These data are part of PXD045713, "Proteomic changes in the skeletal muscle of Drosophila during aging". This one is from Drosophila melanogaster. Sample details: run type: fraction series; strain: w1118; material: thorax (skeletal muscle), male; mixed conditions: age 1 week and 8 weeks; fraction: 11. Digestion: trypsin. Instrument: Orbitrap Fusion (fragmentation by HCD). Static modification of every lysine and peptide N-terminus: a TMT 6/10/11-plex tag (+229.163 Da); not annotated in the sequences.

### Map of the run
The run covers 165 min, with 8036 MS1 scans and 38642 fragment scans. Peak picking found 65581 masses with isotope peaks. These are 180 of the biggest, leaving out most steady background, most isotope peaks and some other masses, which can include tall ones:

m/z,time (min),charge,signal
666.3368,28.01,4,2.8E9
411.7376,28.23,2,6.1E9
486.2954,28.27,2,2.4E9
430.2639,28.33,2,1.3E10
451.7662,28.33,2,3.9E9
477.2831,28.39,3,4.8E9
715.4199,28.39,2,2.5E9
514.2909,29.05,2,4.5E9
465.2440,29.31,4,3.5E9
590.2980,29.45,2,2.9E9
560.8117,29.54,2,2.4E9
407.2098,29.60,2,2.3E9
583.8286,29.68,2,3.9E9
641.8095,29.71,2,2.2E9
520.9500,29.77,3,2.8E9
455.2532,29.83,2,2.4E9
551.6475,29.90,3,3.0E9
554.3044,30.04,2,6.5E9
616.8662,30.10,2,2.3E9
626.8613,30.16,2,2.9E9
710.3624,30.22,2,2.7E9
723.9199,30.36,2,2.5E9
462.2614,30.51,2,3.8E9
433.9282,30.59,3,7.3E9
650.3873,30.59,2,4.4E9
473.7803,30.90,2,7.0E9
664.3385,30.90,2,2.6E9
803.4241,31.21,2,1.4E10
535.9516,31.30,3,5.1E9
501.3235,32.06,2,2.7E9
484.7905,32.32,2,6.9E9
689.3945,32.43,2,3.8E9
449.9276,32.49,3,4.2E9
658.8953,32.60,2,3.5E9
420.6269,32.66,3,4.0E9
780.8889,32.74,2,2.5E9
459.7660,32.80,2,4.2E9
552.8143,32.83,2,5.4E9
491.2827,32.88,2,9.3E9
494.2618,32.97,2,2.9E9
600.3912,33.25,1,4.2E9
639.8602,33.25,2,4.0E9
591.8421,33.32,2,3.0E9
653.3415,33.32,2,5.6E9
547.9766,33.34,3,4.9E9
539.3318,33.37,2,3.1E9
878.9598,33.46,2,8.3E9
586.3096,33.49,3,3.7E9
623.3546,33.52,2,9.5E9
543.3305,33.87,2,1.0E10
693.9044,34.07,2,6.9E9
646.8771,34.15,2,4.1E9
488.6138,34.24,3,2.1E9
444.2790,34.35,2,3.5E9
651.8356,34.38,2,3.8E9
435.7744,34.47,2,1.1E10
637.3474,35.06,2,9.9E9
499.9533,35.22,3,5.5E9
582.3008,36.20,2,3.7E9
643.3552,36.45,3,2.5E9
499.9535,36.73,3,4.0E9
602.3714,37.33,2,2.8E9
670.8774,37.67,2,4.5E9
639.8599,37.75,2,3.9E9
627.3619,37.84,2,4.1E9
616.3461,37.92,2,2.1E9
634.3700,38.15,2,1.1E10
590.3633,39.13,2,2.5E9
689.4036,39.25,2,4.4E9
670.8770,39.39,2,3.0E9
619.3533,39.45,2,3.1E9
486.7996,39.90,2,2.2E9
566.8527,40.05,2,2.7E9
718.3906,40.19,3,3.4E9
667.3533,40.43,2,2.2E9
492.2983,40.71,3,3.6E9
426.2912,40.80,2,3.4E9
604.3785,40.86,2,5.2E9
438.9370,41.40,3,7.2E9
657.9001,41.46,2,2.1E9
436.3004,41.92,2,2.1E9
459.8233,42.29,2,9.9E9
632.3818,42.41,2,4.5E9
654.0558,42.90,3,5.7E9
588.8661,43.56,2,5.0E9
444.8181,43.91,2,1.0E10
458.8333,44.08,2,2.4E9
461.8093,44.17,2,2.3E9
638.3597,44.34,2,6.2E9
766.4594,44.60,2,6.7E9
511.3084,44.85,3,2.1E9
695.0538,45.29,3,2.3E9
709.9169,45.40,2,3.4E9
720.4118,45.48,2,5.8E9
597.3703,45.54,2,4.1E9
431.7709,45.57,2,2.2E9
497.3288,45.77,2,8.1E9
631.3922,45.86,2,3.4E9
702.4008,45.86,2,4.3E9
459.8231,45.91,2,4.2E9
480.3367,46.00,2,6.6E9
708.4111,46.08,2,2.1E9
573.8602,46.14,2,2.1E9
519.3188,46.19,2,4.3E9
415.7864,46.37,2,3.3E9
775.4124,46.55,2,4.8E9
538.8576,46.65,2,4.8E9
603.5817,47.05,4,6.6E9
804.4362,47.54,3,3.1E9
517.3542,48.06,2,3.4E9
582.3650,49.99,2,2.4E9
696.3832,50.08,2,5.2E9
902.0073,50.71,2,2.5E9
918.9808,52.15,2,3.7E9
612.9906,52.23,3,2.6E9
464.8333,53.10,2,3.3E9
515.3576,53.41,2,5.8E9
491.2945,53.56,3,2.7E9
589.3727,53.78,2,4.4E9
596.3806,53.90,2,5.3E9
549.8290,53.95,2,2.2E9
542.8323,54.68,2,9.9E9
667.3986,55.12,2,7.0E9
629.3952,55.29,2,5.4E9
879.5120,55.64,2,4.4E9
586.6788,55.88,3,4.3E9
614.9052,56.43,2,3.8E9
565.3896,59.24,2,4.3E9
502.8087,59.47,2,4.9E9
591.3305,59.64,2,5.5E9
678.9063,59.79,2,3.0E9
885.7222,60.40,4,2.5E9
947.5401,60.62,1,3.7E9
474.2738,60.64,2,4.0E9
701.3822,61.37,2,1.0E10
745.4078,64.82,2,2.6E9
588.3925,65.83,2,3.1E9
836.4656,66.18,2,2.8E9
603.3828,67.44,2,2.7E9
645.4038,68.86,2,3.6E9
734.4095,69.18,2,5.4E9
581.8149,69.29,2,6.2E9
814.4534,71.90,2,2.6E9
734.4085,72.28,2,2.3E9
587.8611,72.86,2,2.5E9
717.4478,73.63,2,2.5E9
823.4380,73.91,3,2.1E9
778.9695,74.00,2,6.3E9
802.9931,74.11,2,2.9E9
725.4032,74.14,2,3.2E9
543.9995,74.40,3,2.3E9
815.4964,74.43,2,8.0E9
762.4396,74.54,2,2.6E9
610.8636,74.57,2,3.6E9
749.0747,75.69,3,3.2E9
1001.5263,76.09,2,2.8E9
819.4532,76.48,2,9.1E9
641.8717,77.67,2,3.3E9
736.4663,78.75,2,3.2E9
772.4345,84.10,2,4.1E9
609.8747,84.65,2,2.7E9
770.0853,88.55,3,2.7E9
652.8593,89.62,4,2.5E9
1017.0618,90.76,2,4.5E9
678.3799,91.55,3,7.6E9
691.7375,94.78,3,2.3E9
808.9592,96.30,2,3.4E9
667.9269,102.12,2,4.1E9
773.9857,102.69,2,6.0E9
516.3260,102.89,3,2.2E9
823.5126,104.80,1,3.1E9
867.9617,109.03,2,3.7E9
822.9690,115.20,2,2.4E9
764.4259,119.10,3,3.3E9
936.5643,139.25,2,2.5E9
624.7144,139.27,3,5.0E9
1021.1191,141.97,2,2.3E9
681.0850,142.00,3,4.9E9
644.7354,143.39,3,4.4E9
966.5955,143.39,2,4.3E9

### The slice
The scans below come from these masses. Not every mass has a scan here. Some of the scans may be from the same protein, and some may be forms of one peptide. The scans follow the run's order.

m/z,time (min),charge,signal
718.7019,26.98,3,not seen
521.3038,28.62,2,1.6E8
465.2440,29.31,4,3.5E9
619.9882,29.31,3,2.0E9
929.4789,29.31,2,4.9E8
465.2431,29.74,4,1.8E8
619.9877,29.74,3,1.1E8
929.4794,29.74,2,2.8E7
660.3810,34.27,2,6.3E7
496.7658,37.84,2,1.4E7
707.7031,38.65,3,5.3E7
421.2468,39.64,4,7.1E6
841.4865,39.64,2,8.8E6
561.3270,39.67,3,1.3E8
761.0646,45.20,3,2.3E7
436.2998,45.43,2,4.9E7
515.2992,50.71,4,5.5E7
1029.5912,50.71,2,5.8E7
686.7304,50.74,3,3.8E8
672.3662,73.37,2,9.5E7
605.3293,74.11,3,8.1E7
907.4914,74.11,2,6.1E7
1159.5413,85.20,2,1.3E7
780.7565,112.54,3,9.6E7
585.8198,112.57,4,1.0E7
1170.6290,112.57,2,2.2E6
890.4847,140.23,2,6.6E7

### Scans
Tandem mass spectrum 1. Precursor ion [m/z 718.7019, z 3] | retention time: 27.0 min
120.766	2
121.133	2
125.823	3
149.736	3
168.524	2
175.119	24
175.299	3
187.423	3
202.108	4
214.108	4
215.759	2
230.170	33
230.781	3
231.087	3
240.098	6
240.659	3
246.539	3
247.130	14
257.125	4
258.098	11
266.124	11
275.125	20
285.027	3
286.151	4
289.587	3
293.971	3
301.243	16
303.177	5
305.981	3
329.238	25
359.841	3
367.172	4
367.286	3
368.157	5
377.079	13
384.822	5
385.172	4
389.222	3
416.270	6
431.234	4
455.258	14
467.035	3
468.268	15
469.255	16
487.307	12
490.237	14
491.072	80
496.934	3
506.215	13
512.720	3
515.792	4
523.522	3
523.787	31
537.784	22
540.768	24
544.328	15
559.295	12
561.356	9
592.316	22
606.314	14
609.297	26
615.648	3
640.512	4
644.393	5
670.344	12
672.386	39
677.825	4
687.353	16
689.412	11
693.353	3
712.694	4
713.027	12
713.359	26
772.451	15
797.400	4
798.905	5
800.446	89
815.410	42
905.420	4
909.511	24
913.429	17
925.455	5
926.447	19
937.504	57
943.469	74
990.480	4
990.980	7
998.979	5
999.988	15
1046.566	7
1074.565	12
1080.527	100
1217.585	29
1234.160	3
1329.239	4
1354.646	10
Top hit: VSAGQQHHHQQQQQQR, 99%
Source protein: CG13845 protein (CG13845, A0APX3)
Peak labels: 175.12 -> y1 | 230.17 -> intact tag | 247.13 -> internal HH-CO | 257.13 -> internal QQ | 266.12 -> internal QH | 275.13 -> internal HH | 286.15 -> y2-NH3 | 301.24 -> a1 | 303.18 -> y2 | 329.24 -> b1 | 416.27 -> b2 | 431.23 -> y3 | 469.26 -> b7++ | 487.31 -> b3 | 537.78 -> b8++ | 540.77 -> y8++ | 544.33 -> b4 | 559.30 -> y4 | 606.31 -> b9++ | 609.30 -> y9++ | 644.39 -> a5 | 670.34 -> b10++ | 672.39 -> b5 | 677.83 -> y10++ | 687.35 -> y5 | 712.69 -> prec-H2O+++ | 713.03 -> prec-NH3+++ | 713.36 -> prec-NH3+++ 13C | 772.45 -> a6 | 800.45 -> b6 | 815.41 -> y6 | 909.51 -> a7 | 913.43 -> y15++ | 937.50 -> b7 | 943.47 -> y7 | 990.48 -> b15++ | 990.98 -> b15++ 13C | 1046.57 -> a8 | 1074.57 -> b8 | 1080.53 -> y8 | 1217.59 -> y9 | 1354.65 -> y10

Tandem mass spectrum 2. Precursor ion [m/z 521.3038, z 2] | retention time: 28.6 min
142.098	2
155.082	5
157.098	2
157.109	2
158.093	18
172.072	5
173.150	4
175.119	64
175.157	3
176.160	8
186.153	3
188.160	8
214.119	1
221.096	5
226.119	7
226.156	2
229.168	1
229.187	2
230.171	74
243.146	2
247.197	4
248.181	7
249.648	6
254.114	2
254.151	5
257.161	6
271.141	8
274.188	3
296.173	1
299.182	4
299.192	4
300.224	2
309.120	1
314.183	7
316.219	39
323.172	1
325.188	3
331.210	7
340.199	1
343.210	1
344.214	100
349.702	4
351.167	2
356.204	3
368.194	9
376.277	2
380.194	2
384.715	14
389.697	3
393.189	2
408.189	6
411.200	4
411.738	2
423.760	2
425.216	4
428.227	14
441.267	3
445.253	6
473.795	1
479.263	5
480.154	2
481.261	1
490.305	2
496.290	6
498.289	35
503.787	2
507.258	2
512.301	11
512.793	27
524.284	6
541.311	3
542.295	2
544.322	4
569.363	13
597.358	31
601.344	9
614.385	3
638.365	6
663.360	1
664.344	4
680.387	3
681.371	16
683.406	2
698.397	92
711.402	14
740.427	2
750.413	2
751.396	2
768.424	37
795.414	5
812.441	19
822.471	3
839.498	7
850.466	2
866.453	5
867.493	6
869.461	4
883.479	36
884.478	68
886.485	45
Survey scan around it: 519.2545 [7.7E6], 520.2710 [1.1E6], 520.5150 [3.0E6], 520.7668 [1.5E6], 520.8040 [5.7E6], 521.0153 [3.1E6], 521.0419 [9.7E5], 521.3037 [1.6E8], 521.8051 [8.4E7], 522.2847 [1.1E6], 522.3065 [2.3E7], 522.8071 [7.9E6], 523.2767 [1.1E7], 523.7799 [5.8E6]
Top hit: NPGVNGVR, 99%
Source protein: IP10750p (betaG, Q1WWB7)
Peak labels: 155.08 -> internal PG | 157.10 -> internal GV | 157.11 -> y1-H2O | 158.09 -> y1-NH3 | 172.07 -> internal NG | 175.12 -> y1 | 214.12 -> internal VN | 230.17 -> intact tag | 254.15 -> internal PGV | 257.16 -> y2-NH3 | 271.14 -> internal GVN | 274.19 -> y2 | 314.18 -> y3-NH3 | 316.22 -> a1 | 331.21 -> y3 | 344.21 -> b1 | 349.70 -> y7++ | 368.19 -> internal PGVN | 425.22 -> internal PGVNG | 428.23 -> y4-NH3 | 441.27 -> b2 | 445.25 -> y4 | 481.26 -> b3-NH3 | 498.29 -> b3 | 512.30 -> prec-H2O++ | 512.79 -> prec-NH3++ | 524.28 -> internal PGVNGV | 544.32 -> y5 | 569.36 -> a4 | 597.36 -> b4 | 601.34 -> y6 | 681.37 -> y7-NH3 | 683.41 -> a5 | 698.40 -> y7 | 711.40 -> b5 | 740.43 -> a6 | 750.41 -> b6-H2O | 751.40 -> b6-NH3 | 768.42 -> b6 | 839.50 -> a7 | 850.47 -> b7-NH3 | 867.49 -> b7

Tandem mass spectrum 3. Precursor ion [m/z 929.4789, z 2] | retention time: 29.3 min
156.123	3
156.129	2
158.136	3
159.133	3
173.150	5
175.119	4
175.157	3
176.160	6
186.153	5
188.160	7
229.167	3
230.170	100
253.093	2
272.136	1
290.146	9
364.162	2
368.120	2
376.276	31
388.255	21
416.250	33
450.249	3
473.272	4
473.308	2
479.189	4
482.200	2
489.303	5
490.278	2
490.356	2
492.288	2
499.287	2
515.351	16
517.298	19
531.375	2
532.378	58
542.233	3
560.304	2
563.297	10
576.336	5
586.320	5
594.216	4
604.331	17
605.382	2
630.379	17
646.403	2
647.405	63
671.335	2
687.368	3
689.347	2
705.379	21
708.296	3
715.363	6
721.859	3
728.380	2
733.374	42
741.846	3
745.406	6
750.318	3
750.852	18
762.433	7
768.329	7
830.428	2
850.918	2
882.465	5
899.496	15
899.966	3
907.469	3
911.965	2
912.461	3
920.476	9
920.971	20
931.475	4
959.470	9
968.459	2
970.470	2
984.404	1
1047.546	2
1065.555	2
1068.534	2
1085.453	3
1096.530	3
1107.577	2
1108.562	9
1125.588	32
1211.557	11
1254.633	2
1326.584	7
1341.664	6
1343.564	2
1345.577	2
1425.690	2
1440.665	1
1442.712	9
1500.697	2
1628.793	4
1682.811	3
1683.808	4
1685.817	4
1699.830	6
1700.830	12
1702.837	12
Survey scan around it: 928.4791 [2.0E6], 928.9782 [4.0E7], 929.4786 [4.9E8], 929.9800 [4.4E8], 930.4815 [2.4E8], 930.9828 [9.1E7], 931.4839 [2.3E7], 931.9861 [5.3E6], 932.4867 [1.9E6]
Top hit: WTSEPEHDDRK, 99%
Source protein: Cytochrome c1, heme protein, mitochondrial (Cyt-c1, Q9VRL0)
Peak labels: 230.17 -> intact tag | 253.09 -> internal HD | 272.14 -> internal DR | 364.16 -> internal PEH | 368.12 -> internal HDD | 376.28 -> y1 | 388.26 -> a1 | 416.25 -> b1 | 450.25 -> y5++ | 479.19 -> internal PEHD | 489.30 -> a2 | 499.29 -> b2-H2O | 515.35 -> y2-NH3 | 517.30 -> b2 | 532.38 -> y2 | 563.30 -> y7++ | 576.34 -> a3 | 586.32 -> b3-H2O | 594.22 -> internal PEHDD | 604.33 -> b3 | 630.38 -> y3-NH3 | 647.41 -> y3 | 671.34 -> y9++ | 705.38 -> a4 | 715.36 -> b4-H2O | 721.86 -> y10++ | 733.37 -> b4 | 741.85 -> b10++ | 745.41 -> y4-NH3 | 750.32 -> internal PEHDDR | 762.43 -> y4 | 830.43 -> b5 | 882.47 -> y5-NH3 | 899.50 -> y5 | 920.48 -> prec-H2O++ | 920.97 -> prec-NH3++ | 931.48 -> a6 | 959.47 -> b6 | 1068.53 -> a7 | 1096.53 -> b7 | 1107.58 -> y7-H2O | 1108.56 -> y7-NH3 | 1125.59 -> y7 | 1211.56 -> b8 | 1254.63 -> y8 | 1326.58 -> b9 | 1341.66 -> y9 | 1425.69 -> y10-NH3 | 1442.71 -> y10

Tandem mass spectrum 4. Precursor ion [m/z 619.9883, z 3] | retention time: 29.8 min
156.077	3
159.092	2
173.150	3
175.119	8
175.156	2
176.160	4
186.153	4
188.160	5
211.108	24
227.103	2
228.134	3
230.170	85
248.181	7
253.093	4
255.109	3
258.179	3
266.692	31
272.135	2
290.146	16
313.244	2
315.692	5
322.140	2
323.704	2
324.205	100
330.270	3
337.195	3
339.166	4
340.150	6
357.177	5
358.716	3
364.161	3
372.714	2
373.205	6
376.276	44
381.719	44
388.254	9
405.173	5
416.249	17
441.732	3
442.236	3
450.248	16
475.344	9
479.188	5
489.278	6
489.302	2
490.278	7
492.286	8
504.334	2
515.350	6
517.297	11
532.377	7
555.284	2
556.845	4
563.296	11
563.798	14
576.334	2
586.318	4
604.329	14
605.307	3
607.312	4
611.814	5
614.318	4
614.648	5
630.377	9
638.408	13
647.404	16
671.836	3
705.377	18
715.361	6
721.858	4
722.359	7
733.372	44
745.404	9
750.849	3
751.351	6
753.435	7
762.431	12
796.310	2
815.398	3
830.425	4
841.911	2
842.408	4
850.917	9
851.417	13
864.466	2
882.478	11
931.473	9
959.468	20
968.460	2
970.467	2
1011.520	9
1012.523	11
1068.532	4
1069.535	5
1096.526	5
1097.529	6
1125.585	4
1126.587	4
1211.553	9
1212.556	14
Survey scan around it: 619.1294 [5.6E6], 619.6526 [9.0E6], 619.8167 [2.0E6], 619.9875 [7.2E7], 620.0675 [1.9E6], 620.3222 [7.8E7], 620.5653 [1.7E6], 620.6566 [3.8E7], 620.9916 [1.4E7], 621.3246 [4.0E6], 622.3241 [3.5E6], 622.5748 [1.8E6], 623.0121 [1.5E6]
The same neutral mass as scan 3, at another charge and at about the same time. The peaks in common include scan 3's y1, y2, y3, y4, y5++, y7, y7++ and y10++.
Top hit: WTSEPEHDDRK, 99%
Source protein: Cytochrome c1, heme protein, mitochondrial (Cyt-c1, Q9VRL0)
Peak labels: 159.09 -> immonium W | 227.10 -> internal EP | 230.17 -> intact tag | 253.09 -> internal HD | 258.18 -> y2-NH3++ | 266.69 -> y2++ | 272.14 -> internal DR | 315.69 -> y3-NH3++ | 324.21 -> y3++ | 364.16 -> internal PEH | 372.71 -> y4-H2O++ | 373.21 -> y4-NH3++ | 376.28 -> y1 | 381.72 -> y4++ | 388.25 -> a1 | 416.25 -> b1 | 441.73 -> y5-NH3++ | 442.24 -> y5-NH3++ 13C | 450.25 -> y5++ | 479.19 -> internal PEHD | 489.30 -> a2 | 515.35 -> y2-NH3 | 517.30 -> b2 | 532.38 -> y2 | 563.30 -> y7++ | 563.80 -> y7++ 13C | 576.33 -> a3 | 586.32 -> b3-H2O | 604.33 -> b3 | 614.32 -> prec-NH3+++ | 614.65 -> prec-NH3+++ 13C | 630.38 -> y3-NH3 | 647.40 -> y3 | 705.38 -> a4 | 715.36 -> b4-H2O | 721.86 -> y10++ | 733.37 -> b4 | 745.40 -> y4-NH3 | 762.43 -> y4 | 830.43 -> b5 | 931.47 -> a6 | 959.47 -> b6 | 1068.53 -> a7 | 1069.54 -> a7 13C | 1096.53 -> b7 | 1097.53 -> b7 13C | 1125.59 -> y7 | 1126.59 -> y7 13C | 1211.55 -> b8

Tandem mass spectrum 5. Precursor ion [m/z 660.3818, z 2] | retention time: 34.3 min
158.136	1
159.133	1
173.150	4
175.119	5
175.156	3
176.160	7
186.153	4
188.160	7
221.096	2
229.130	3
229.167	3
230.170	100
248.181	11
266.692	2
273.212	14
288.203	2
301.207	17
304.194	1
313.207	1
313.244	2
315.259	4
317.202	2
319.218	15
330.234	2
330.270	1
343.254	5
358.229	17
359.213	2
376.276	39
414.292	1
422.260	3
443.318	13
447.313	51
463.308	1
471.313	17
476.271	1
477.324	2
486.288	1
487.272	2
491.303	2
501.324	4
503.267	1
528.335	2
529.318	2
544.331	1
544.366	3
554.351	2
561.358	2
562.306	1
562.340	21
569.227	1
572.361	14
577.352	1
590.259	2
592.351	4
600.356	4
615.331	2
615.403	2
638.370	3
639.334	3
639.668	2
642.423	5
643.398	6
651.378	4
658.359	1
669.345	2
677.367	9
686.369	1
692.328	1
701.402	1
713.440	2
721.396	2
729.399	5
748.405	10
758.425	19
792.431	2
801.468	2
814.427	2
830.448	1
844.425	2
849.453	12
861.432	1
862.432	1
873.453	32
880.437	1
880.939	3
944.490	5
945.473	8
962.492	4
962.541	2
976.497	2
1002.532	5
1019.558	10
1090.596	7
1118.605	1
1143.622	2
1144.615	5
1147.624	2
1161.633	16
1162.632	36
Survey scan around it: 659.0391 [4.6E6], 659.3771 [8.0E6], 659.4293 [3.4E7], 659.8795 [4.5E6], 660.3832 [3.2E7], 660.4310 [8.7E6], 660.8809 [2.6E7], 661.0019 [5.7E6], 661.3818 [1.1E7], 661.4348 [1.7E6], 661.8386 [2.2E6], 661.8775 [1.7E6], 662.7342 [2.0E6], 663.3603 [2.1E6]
Top hit: AGLTADDAK, 99%
Source protein: Acyl-CoA binding protein 6, isoform A (Acbp6, Q9VS21)
Peak labels: 230.17 -> intact tag | 273.21 -> a1 | 301.21 -> b1 | 330.23 -> a2 | 358.23 -> b2 | 376.28 -> y1 | 443.32 -> a3 | 447.31 -> y2 | 471.31 -> b3 | 544.33 -> y3-H2O | 544.37 -> a4 | 554.35 -> b4-H2O | 562.34 -> y3 | 572.36 -> b4 | 615.40 -> a5 | 643.40 -> b5 | 651.38 -> prec-H2O++ | 677.37 -> y4 | 748.41 -> y5 | 758.43 -> b6 | 849.45 -> y6 | 873.45 -> b7 | 944.49 -> b8 | 962.54 -> y7 | 1002.53 -> y8-NH3 | 1019.56 -> y8

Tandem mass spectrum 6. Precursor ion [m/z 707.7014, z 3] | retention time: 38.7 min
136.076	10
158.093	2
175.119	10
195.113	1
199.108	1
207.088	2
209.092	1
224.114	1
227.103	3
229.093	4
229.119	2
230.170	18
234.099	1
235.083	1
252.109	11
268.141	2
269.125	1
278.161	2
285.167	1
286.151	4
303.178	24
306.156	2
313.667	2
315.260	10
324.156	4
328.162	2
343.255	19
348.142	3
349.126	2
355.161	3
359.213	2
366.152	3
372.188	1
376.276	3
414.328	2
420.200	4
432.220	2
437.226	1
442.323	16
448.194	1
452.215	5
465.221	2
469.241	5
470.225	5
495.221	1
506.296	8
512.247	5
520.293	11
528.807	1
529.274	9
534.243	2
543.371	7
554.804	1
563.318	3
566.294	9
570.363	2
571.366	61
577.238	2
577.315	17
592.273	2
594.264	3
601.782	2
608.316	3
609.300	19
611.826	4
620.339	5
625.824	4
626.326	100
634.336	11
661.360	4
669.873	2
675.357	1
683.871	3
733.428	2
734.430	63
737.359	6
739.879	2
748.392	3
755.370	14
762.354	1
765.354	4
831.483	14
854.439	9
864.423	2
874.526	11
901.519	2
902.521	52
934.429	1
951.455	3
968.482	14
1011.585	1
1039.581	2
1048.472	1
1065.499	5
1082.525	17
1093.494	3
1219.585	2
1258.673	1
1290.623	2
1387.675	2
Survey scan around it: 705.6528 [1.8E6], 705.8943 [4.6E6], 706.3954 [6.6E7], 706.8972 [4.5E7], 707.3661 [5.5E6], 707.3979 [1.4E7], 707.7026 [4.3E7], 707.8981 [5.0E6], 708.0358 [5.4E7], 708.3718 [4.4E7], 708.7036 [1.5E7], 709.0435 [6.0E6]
Top hit: IVEYPAHNNVEPPEQR, 99%
Source protein: RH02475p (Dmel\CG9394, Q9W2L6)
Peak labels: 136.08 -> immonium Y | 158.09 -> y1-NH3 | 175.12 -> y1 | 195.11 -> internal PP | 199.11 -> internal EP-CO | 209.09 -> internal EP-H2O | 224.11 -> internal HN-CO | 227.10 -> internal EP | 229.09 -> internal NN | 229.12 -> internal VE | 230.17 -> intact tag | 252.11 -> internal HN | 285.17 -> y2-H2O | 286.15 -> y2-NH3 | 303.18 -> y2 | 306.16 -> internal PAH | 313.67 -> y5++ | 315.26 -> a1 | 324.16 -> internal EPP | 328.16 -> internal NNV | 343.26 -> b1 | 355.16 -> internal PEQ | 366.15 -> internal HNN | 414.33 -> a2 | 420.20 -> internal PAHN | 432.22 -> y3 | 442.32 -> b2 | 452.22 -> internal PPEQ | 465.22 -> internal HNNV | 512.25 -> y4-NH3 | 520.29 -> b7++ | 529.27 -> y4 | 534.24 -> internal PAHNN | 543.37 -> a3 | 571.37 -> b3 | 577.32 -> b8++ | 601.78 -> y10-NH3++ | 608.32 -> y5-H2O | 609.30 -> y5-NH3 | 625.82 -> b9-NH3++ | 626.33 -> y5 | 634.34 -> b9++ | 675.36 -> b10-NH3++ | 683.87 -> b10++ | 734.43 -> b4 | 737.36 -> y6-H2O | 739.88 -> b11-NH3++ | 748.39 -> b11++ | 755.37 -> y6 | 831.48 -> b5 | 854.44 -> y7 | 874.53 -> a6 | 902.52 -> b6 | 951.46 -> y8-NH3 | 968.48 -> y8 | 1011.59 -> a7 | 1039.58 -> b7 | 1065.50 -> y9-NH3 | 1082.53 -> y9 | 1219.59 -> y10 | 1290.62 -> y11 | 1387.68 -> y12

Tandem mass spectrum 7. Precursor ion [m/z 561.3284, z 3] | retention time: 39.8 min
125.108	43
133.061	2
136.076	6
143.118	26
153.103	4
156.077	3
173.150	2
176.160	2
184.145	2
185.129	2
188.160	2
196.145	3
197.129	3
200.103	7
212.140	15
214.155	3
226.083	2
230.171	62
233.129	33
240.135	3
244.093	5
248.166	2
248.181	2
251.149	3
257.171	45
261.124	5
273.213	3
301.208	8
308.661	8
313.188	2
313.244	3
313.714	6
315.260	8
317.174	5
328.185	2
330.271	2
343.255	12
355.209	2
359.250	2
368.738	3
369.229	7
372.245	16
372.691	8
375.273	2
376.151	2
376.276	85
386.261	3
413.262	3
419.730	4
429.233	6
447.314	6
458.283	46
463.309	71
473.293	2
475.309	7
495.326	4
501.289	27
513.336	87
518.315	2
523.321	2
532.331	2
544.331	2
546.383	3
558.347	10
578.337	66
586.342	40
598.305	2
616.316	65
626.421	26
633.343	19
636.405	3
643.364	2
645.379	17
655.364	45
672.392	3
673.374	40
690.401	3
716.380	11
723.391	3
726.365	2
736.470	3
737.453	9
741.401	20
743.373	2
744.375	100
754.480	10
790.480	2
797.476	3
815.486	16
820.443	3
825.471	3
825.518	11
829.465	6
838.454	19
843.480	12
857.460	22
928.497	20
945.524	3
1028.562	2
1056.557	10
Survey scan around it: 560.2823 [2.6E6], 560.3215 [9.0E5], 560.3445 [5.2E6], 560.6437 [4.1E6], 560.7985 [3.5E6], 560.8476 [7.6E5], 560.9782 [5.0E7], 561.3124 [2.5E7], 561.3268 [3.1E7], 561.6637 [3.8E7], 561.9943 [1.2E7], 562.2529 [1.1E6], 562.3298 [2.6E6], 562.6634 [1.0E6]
Top hit: AAEDQLAQIHK, 99%
Source protein: GH01576p (msk, Q86NK4)
Peak labels: 185.13 -> internal LA | 200.10 -> internal AQ | 230.17 -> intact tag | 244.09 -> internal DQ | 251.15 -> internal IH | 257.17 -> y2++ | 273.21 -> a1 | 301.21 -> b1 | 313.19 -> internal QLA | 313.71 -> y3++ | 359.25 -> y1-NH3 | 369.23 -> y4-NH3++ | 372.25 -> b2 | 376.28 -> y1 | 413.26 -> y5++ | 473.29 -> a3 | 495.33 -> y2-H2O | 501.29 -> b3 | 513.34 -> y2 | 598.31 -> b4-H2O | 616.32 -> b4 | 626.42 -> y3 | 716.38 -> a5 | 726.37 -> b5-H2O | 736.47 -> y4-H2O | 737.45 -> y4-NH3 | 744.38 -> b5 | 754.48 -> y4 | 825.52 -> y5 | 829.47 -> a6 | 857.46 -> b6 | 928.50 -> b7 | 1028.56 -> a8 | 1056.56 -> b8

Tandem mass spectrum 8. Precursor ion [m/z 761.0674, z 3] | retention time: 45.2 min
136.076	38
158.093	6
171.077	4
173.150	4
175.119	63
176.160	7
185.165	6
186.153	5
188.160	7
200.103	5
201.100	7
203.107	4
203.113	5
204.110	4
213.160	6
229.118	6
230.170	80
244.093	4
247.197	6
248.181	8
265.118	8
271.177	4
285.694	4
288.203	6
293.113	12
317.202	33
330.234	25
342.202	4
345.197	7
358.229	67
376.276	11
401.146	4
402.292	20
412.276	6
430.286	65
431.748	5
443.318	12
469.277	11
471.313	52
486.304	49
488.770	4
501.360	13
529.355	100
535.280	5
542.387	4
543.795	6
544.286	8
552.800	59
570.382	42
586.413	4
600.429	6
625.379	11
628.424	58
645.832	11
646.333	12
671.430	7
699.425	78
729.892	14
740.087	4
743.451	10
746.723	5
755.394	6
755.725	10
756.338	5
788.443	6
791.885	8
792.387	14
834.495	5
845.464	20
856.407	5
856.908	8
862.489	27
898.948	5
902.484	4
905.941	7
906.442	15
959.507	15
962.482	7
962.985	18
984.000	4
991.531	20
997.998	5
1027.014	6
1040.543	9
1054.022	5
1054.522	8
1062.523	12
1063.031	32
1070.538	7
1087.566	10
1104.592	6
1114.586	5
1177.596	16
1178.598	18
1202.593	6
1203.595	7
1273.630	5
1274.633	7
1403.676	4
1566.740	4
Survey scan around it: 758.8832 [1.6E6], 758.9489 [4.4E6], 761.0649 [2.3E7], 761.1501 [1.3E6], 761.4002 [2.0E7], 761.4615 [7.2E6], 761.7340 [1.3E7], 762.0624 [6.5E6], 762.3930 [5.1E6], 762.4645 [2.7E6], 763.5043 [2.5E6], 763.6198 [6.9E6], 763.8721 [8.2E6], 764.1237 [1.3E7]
Top hit: QIVEYEADQNGYRPTIR, 99%
Source protein: Cuticular protein 56F (Cpr56F, Q7JZJ3)
Peak labels: 136.08 -> immonium Y | 158.09 -> y1-NH3 | 175.12 -> y1 | 185.17 -> internal IV-CO | 213.16 -> internal IV | 229.12 -> internal VE | 230.17 -> intact tag | 244.09 -> internal DQ | 265.12 -> internal EY-CO | 271.18 -> y2-NH3 | 288.20 -> y2 | 293.11 -> internal EY | 330.23 -> a1 | 342.20 -> internal IVE | 358.23 -> b1 | 431.75 -> y7++ | 443.32 -> a2 | 469.28 -> y4-NH3 | 471.31 -> b2 | 486.30 -> y4 | 488.77 -> y8++ | 542.39 -> a3 | 543.80 -> y9-H2O++ | 544.29 -> y9-NH3++ | 552.80 -> y9++ | 570.38 -> b3 | 625.38 -> y5-NH3 | 645.83 -> y11++ | 646.33 -> y11++ 13C | 671.43 -> a4 | 699.43 -> b4 | 755.39 -> prec-NH3+++ | 755.73 -> prec-NH3+++ 13C | 788.44 -> y6-NH3 | 791.89 -> y13++ | 792.39 -> y13++ 13C | 834.50 -> a5 | 845.46 -> b5-NH3 | 856.41 -> y14++ | 856.91 -> y14++ 13C | 862.49 -> b5 | 905.94 -> y15++ | 959.51 -> y8-NH3 | 962.48 -> y16++ | 991.53 -> b6 | 1087.57 -> y9-NH3 | 1104.59 -> y9 | 1177.60 -> b8 | 1178.60 -> b8 13C | 1202.59 -> y10-NH3 | 1203.60 -> y10-NH3 13C | 1273.63 -> y11-NH3 | 1274.63 -> y11-NH3 13C

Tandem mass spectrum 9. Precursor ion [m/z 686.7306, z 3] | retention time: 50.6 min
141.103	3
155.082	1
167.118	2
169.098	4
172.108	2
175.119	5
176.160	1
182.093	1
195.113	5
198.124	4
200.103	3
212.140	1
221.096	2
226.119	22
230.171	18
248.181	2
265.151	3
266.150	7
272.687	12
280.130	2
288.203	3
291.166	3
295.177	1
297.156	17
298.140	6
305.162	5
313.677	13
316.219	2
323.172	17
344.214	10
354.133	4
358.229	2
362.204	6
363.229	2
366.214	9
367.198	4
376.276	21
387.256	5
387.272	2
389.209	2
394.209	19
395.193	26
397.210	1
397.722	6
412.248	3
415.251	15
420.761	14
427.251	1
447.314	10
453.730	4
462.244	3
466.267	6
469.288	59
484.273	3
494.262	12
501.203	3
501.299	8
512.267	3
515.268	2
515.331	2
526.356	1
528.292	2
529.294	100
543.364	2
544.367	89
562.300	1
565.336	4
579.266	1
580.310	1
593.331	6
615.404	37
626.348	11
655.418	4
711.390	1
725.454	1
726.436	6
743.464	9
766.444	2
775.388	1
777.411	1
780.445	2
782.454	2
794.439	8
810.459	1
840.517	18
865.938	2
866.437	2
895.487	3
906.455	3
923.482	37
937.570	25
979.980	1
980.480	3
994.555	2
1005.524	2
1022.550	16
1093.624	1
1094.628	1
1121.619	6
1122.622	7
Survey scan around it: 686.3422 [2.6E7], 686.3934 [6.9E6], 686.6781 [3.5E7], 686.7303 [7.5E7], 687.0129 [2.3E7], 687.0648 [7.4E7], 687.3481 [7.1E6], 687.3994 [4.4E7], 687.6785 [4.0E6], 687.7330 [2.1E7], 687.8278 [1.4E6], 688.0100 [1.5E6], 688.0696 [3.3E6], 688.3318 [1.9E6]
Top hit: NANPPAEVVPPQAPAK, 99%
Source protein: NADH dehydrogenase [ubiquinone] iron-sulfur protein 3, mitochondrial (ND-30, Q9VZU4)
Peak labels: 141.10 -> internal PA-CO | 167.12 -> internal PP-CO | 169.10 -> internal PA | 172.11 -> internal QA-CO | 195.11 -> internal PP | 198.12 -> internal PQ-CO | 200.10 -> internal QA | 226.12 -> internal PQ | 230.17 -> intact tag | 266.15 -> internal PPA | 272.69 -> y3++ | 280.13 -> internal PAE-H2O | 297.16 -> internal PQA | 298.14 -> internal PAE | 316.22 -> a1 | 323.17 -> internal PPQ | 344.21 -> b1 | 376.28 -> y1 | 387.26 -> a2 | 394.21 -> internal PPQA | 395.19 -> internal PPAE | 397.21 -> internal PAEV | 412.25 -> y6-NH3++ | 415.25 -> b2 | 420.76 -> y6++ | 447.31 -> y2 | 469.29 -> y7++ | 494.26 -> internal PPAEV | 501.30 -> a3 | 512.27 -> b3-NH3 | 526.36 -> y3-H2O | 529.29 -> b3 | 544.37 -> y3 | 562.30 -> internal PPQAPA | 593.33 -> internal PPAEVV | 615.40 -> y4 | 626.35 -> b4 | 726.44 -> y5-NH3 | 743.46 -> y5 | 766.44 -> a6 | 777.41 -> b6-NH3 | 794.44 -> b6 | 840.52 -> y6 | 895.49 -> a7 | 906.46 -> b7-NH3 | 923.48 -> b7 | 937.57 -> y7 | 994.56 -> a8 | 1005.52 -> b8-NH3 | 1022.55 -> b8 | 1093.62 -> a9 | 1094.63 -> a9 13C | 1121.62 -> b9 | 1122.62 -> b9 13C

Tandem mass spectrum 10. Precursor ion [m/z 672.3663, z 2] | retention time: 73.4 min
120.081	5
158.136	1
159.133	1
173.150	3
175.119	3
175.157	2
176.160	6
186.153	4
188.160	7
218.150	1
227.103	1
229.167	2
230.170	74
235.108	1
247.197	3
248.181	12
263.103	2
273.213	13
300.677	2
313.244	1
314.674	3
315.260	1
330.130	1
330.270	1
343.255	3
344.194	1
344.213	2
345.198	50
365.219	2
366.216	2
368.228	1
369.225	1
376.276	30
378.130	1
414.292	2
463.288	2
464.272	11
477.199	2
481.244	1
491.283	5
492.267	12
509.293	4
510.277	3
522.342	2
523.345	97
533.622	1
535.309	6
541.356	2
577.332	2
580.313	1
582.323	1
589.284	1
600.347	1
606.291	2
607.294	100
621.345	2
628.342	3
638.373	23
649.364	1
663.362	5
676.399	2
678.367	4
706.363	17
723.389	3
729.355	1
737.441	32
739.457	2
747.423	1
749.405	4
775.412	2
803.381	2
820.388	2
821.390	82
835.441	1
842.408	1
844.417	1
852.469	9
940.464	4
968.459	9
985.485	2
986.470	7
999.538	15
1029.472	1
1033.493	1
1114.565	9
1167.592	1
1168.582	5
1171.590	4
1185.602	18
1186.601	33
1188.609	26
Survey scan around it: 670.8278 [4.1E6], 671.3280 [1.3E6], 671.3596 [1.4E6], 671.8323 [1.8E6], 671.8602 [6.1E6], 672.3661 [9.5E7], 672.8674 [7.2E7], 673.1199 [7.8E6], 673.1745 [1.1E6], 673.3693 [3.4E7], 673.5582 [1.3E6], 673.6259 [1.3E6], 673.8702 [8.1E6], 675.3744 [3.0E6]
Top hit: DFDVDFK, 99%
Source protein: Angiotensin-converting enzyme (Ance-5, Q95U59)
Peak labels: 120.08 -> immonium F | 230.17 -> intact tag | 235.11 -> internal FD-CO | 263.10 -> internal FD | 330.13 -> internal DVD | 345.20 -> b1 | 369.23 -> y4++ | 376.28 -> y1 | 464.27 -> a2 | 477.20 -> internal FDVD | 492.27 -> b2 | 523.35 -> y2 | 589.28 -> b3-H2O | 607.29 -> b3 | 621.35 -> y3-NH3 | 638.37 -> y3 | 663.36 -> prec-H2O++ | 678.37 -> a4 | 706.36 -> b4 | 737.44 -> y4 | 803.38 -> b5-H2O | 821.39 -> b5 | 835.44 -> y5-NH3 | 852.47 -> y5 | 940.46 -> a6 | 968.46 -> b6 | 999.54 -> y6

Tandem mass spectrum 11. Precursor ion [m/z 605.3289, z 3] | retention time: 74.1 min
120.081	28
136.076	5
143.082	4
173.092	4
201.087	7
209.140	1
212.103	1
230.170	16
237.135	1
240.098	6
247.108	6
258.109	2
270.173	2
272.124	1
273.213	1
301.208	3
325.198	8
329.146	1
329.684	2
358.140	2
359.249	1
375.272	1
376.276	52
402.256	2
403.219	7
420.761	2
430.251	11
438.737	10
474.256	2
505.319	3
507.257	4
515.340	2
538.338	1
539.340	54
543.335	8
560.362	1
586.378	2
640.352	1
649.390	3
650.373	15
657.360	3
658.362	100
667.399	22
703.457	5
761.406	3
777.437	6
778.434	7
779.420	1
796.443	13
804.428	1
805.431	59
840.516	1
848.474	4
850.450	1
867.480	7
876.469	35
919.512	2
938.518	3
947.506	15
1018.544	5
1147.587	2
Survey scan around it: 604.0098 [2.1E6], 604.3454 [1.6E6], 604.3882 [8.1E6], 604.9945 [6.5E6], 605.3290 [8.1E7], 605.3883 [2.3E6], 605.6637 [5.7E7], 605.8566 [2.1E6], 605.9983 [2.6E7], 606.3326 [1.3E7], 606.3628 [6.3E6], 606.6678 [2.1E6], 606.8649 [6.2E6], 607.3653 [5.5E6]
Top hit: AELDFAAAEQYK, 99%
Source protein: protein-serine/threonine phosphatase (PpD3, Q9VH81)
Peak labels: 120.08 -> immonium F | 136.08 -> immonium Y | 143.08 -> internal AA | 173.09 -> internal AE-CO | 201.09 -> internal AE | 230.17 -> intact tag | 240.10 -> internal EQ-H2O | 258.11 -> internal EQ | 270.17 -> y2++ | 272.12 -> internal AAE | 273.21 -> a1 | 301.21 -> b1 | 329.15 -> internal AEQ | 359.25 -> y1-NH3 | 376.28 -> y1 | 402.26 -> a2 | 430.25 -> b2 | 515.34 -> a3 | 539.34 -> y2 | 543.34 -> b3 | 640.35 -> b4-H2O | 649.39 -> y3-H2O | 650.37 -> y3-NH3 | 658.36 -> b4 | 667.40 -> y3 | 777.44 -> a5 | 778.43 -> y4-H2O | 779.42 -> y4-NH3 | 796.44 -> y4 | 805.43 -> b5 | 848.47 -> a6 | 850.45 -> y5-NH3 | 867.48 -> y5 | 876.47 -> b6 | 919.51 -> a7 | 938.52 -> y6 | 947.51 -> b7 | 1018.54 -> b8 | 1147.59 -> b9

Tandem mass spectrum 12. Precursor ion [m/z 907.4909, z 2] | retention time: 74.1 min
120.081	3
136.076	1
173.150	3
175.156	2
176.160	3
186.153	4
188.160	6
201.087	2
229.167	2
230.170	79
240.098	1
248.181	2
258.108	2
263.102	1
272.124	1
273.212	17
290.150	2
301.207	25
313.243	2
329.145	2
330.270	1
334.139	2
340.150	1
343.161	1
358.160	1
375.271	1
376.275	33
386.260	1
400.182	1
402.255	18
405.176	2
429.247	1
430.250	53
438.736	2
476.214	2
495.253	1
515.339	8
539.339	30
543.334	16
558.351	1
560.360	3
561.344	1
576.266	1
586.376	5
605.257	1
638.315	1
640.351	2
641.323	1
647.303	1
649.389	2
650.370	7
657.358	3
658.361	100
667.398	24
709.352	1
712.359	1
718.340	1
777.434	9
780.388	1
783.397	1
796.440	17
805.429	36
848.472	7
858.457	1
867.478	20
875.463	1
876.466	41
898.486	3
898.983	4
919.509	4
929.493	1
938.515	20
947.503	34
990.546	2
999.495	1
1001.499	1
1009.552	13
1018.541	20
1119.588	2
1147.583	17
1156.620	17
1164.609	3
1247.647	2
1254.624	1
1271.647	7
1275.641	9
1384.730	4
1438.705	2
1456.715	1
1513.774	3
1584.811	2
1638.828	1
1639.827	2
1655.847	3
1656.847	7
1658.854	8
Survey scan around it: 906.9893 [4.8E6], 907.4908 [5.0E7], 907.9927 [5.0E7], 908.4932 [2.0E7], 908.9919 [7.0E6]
The same neutral mass as scan 11, in a different charge state and at about the same time. The peaks in common include scan 11's b8, b9, y1, y2, y3, y4, y5 and y6.
Top hit: AELDFAAAEQYK, 99%
Source protein: protein-serine/threonine phosphatase (PpD3, Q9VH81)
Peak labels: 120.08 -> immonium F | 136.08 -> immonium Y | 201.09 -> internal AE | 230.17 -> intact tag | 240.10 -> internal EQ-H2O | 258.11 -> internal EQ | 263.10 -> internal DF | 272.12 -> internal AAE | 273.21 -> a1 | 290.15 -> internal FAA | 301.21 -> b1 | 329.15 -> internal AEQ | 334.14 -> internal DFA | 340.15 -> internal ELD-H2O | 343.16 -> internal AAAE | 358.16 -> internal ELD | 376.28 -> y1 | 400.18 -> internal AAEQ | 402.26 -> a2 | 405.18 -> internal DFAA | 430.25 -> b2 | 515.34 -> a3 | 539.34 -> y2 | 543.33 -> b3 | 640.35 -> b4-H2O | 649.39 -> y3-H2O | 650.37 -> y3-NH3 | 658.36 -> b4 | 667.40 -> y3 | 777.43 -> a5 | 796.44 -> y4 | 805.43 -> b5 | 848.47 -> a6 | 858.46 -> b6-H2O | 867.48 -> y5 | 876.47 -> b6 | 898.49 -> prec-H2O++ | 898.98 -> prec-NH3++ | 919.51 -> a7 | 929.49 -> b7-H2O | 938.52 -> y6 | 947.50 -> b7 | 990.55 -> a8 | 1009.55 -> y7 | 1018.54 -> b8 | 1119.59 -> a9 | 1147.58 -> b9 | 1156.62 -> y8 | 1247.65 -> a10 | 1254.62 -> y9-NH3 | 1271.65 -> y9 | 1275.64 -> b10 | 1384.73 -> y10 | 1438.71 -> b11 | 1513.77 -> y11

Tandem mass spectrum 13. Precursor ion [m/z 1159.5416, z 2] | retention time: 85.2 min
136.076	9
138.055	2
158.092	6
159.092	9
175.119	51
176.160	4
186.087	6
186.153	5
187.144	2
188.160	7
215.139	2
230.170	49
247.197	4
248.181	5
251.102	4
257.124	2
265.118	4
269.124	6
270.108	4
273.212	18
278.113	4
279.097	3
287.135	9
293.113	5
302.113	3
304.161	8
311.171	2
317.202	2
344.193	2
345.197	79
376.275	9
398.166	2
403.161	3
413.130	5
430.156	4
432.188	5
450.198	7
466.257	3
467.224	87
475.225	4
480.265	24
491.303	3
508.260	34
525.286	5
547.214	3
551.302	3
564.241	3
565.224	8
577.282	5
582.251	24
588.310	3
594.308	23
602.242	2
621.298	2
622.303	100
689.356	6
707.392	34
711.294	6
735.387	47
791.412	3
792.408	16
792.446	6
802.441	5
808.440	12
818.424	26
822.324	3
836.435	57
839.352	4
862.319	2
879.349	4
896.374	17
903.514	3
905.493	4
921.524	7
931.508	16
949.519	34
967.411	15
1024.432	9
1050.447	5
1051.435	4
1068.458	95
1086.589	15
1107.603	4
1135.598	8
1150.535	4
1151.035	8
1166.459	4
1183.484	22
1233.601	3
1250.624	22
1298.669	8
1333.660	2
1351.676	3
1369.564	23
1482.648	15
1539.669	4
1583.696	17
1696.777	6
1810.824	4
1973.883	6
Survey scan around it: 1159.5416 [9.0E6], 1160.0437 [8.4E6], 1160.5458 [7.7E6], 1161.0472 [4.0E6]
Top hit: DYNLTLWDTAGQEDYER, 99%
Source protein: Ras-like GTP-binding protein RhoL (RhoL, Q24192)
Peak labels: 136.08 -> immonium Y | 158.09 -> y1-NH3 | 159.09 -> immonium W | 175.12 -> y1 | 186.09 -> internal GQ | 187.14 -> internal LT-CO | 215.14 -> internal LT | 230.17 -> intact tag | 251.10 -> internal DY-CO | 257.12 -> internal AGQ | 265.12 -> internal YE-CO | 278.11 -> internal YN | 279.10 -> internal DY | 287.14 -> y2-NH3 | 293.11 -> internal YE | 302.11 -> internal WD | 304.16 -> y2 | 317.20 -> a1 | 345.20 -> b1 | 403.16 -> internal WDT | 430.16 -> internal GQED | 450.20 -> y3-NH3 | 467.22 -> y3 | 480.27 -> a2 | 508.26 -> b2 | 564.24 -> y4-H2O | 565.22 -> y4-NH3 | 582.25 -> y4 | 594.31 -> a3 | 622.30 -> b3 | 707.39 -> a4 | 711.29 -> y5 | 735.39 -> b4 | 808.44 -> a5 | 818.42 -> b5-H2O | 822.32 -> y6-NH3 | 836.44 -> b5 | 839.35 -> y6 | 879.35 -> y7-NH3 | 896.37 -> y7 | 921.52 -> a6 | 931.51 -> b6-H2O | 949.52 -> b6 | 967.41 -> y8 | 1050.45 -> y9-H2O | 1051.44 -> y9-NH3 | 1068.46 -> y9 | 1107.60 -> a7 | 1135.60 -> b7 | 1150.54 -> prec-H2O++ | 1151.04 -> prec-NH3++ | 1166.46 -> y10-NH3 | 1183.48 -> y10 | 1233.60 -> b8-NH3 | 1250.62 -> b8 | 1333.66 -> b9-H2O | 1351.68 -> b9 | 1369.56 -> y11 | 1482.65 -> y12 | 1583.70 -> y13 | 1696.78 -> y14 | 1810.82 -> y15 | 1973.88 -> y16

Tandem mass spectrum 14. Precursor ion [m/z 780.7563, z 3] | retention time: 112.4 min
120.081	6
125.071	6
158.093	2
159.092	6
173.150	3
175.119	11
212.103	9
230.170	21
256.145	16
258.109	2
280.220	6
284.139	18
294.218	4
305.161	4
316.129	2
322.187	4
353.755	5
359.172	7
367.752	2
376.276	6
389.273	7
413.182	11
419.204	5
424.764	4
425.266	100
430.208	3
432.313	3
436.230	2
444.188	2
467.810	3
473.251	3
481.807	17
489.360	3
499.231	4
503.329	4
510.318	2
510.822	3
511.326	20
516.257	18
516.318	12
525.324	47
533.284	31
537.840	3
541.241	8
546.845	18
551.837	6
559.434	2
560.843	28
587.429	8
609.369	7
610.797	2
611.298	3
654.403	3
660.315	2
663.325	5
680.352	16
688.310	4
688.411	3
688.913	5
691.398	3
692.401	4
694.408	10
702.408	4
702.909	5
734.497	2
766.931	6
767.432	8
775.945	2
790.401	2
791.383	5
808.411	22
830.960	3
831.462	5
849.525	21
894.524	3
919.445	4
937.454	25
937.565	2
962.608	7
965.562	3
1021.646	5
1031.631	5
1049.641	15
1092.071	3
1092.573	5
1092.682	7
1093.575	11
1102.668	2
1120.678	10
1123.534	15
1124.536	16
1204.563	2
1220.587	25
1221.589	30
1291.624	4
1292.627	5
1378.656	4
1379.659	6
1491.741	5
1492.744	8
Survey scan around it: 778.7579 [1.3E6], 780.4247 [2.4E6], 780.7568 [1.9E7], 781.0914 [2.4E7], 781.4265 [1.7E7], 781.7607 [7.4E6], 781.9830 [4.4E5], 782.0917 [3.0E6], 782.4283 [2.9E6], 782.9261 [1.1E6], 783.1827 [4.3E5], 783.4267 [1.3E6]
Top hit: KFDLSAPWEQFPNFR, 99%
Source protein: NADH dehydrogenase [ubiquinone] iron-sulfur protein 3, mitochondrial (ND-30, Q9VZU4)
Peak labels: 120.08 -> immonium F | 158.09 -> y1-NH3 | 159.09 -> immonium W | 175.12 -> y1 | 212.10 -> internal PN | 230.17 -> intact tag | 256.15 -> internal PW-CO | 258.11 -> internal EQ | 284.14 -> internal PW | 294.22 -> b1++ | 305.16 -> y2-NH3 | 316.13 -> internal WE | 322.19 -> y2 | 359.17 -> internal FPN | 367.75 -> b2++ | 413.18 -> internal PWE | 419.20 -> y3-NH3 | 425.27 -> b3++ | 436.23 -> y3 | 444.19 -> internal WEQ | 481.81 -> b4++ | 516.26 -> y4-NH3 | 516.32 -> b5-H2O++ | 525.32 -> b5++ | 533.28 -> y4 | 541.24 -> internal PWEQ | 551.84 -> b6-H2O++ | 559.43 -> a1 | 560.84 -> b6++ | 587.43 -> b1 | 609.37 -> b7++ | 610.80 -> y9++ | 611.30 -> y9++ 13C | 663.33 -> y5-NH3 | 680.35 -> y5 | 688.31 -> internal PWEQF | 702.41 -> b8++ | 702.91 -> b8++ 13C | 734.50 -> b2 | 766.93 -> b9++ | 767.43 -> b9++ 13C | 791.38 -> y6-NH3 | 808.41 -> y6 | 830.96 -> b10++ | 831.46 -> b10++ 13C | 849.53 -> b3 | 919.45 -> y7-H2O | 937.45 -> y7 | 962.61 -> b4 | 1021.65 -> a5 | 1031.63 -> b5-H2O | 1049.64 -> b5 | 1092.68 -> a6 | 1102.67 -> b6-H2O | 1120.68 -> b6 | 1123.53 -> y8 | 1124.54 -> y8 13C | 1220.59 -> y9 | 1221.59 -> y9 13C | 1291.62 -> y10 | 1292.63 -> y10 13C | 1378.66 -> y11 | 1379.66 -> y11 13C | 1491.74 -> y12 | 1492.74 -> y12 13C

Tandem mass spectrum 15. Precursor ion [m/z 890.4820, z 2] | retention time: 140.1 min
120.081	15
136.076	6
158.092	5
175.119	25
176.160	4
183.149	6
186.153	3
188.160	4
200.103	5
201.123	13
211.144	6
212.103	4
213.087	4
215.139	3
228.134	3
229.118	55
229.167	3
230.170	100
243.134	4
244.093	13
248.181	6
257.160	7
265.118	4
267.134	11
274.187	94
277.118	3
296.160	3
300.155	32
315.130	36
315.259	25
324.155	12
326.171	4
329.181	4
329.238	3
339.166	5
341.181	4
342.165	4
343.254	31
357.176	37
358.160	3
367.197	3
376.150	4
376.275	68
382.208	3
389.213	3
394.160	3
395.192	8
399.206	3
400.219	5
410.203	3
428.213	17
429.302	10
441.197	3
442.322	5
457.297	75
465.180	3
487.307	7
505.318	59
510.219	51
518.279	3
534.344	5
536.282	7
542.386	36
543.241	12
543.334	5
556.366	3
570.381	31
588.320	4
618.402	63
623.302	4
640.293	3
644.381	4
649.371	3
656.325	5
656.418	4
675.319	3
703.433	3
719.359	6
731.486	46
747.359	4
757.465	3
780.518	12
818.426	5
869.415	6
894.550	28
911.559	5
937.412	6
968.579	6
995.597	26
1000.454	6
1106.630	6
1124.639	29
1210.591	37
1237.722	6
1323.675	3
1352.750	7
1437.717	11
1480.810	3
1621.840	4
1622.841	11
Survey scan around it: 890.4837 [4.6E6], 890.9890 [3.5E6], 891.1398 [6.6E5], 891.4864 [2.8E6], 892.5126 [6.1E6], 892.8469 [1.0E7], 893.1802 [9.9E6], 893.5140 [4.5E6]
Top hit: INIPIMGFEFDVR, 90%
Source protein: LD41958p (Wdfy2, Q9VKW1)
Peak labels: 120.08 -> immonium F | 158.09 -> y1-NH3 | 175.12 -> y1 | 230.17 -> intact tag | 257.16 -> y2-NH3 | 274.19 -> y2 | 315.26 -> a1 | 343.25 -> b1 | 389.21 -> y3 | 399.21 -> internal PIMG | 429.30 -> a2 | 457.30 -> b2 | 465.18 -> internal MGFE | 536.28 -> y4 | 542.39 -> a3 | 570.38 -> b3 | 675.32 -> internal PIMGFE | 719.36 -> y12++ | 780.52 -> b5 | 869.42 -> y7 | 911.56 -> b6 | 968.58 -> b7 | 1000.45 -> y8 | 1210.59 -> y10 | 1323.68 -> y11 | 1437.72 -> y12

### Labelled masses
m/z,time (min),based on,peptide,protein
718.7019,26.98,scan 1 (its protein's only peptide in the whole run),VSAGQQHHHQQQQQQR,CG13845 protein (A0APX3) (rests on one peptide)
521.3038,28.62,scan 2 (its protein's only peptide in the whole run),NPGVNGVR,betaG (rests on one peptide)
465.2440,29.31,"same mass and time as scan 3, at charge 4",WTSEPEHDDRK,Cyt-c1
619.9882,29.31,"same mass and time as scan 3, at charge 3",WTSEPEHDDRK,Cyt-c1
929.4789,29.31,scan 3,WTSEPEHDDRK,Cyt-c1
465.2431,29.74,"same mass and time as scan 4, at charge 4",WTSEPEHDDRK,Cyt-c1
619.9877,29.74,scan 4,WTSEPEHDDRK,Cyt-c1
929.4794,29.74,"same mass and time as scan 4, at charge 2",WTSEPEHDDRK,Cyt-c1
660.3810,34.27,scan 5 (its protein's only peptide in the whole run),AGLTADDAK,Acbp6 (rests on one peptide)
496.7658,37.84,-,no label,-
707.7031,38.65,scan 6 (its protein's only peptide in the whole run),IVEYPAHNNVEPPEQR,RH02475p (Q9W2L6) (rests on one peptide)
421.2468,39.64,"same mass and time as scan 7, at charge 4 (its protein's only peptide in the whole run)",AAEDQLAQIHK,msk (rests on one peptide)
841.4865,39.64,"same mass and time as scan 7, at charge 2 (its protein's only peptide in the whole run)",AAEDQLAQIHK,msk (rests on one peptide)
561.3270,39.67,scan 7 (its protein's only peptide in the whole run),AAEDQLAQIHK,msk (rests on one peptide)
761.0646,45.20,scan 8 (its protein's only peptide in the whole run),QIVEYEADQNGYRPTIR,Cpr56F (rests on one peptide)
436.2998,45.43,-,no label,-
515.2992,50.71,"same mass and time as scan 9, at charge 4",NANPPAEVVPPQAPAK,ND-30
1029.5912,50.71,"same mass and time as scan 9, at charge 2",NANPPAEVVPPQAPAK,ND-30
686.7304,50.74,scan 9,NANPPAEVVPPQAPAK,ND-30
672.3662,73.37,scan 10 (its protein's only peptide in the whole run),DFDVDFK,Ance-5 (rests on one peptide)
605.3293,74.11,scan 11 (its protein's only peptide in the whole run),AELDFAAAEQYK,PpD3 (rests on one peptide)
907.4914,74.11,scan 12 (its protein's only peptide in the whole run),AELDFAAAEQYK,PpD3 (rests on one peptide)
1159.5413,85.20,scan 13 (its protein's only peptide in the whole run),DYNLTLWDTAGQEDYER,RhoL (rests on one peptide)
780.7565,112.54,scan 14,KFDLSAPWEQFPNFR,ND-30
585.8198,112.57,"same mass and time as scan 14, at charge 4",KFDLSAPWEQFPNFR,ND-30
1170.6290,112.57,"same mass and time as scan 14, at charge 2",KFDLSAPWEQFPNFR,ND-30
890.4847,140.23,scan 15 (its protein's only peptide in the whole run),INIPIMGFEFDVR,Wdfy2 (rests on one peptide)

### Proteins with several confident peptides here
- Scans 9 and 14: 2 peptides of NADH dehydrogenase [ubiquinone] iron-sulfur protein 3, mitochondrial (ND-30, Q9VZU4). These scans cover residues 234-264 of its 265 residues.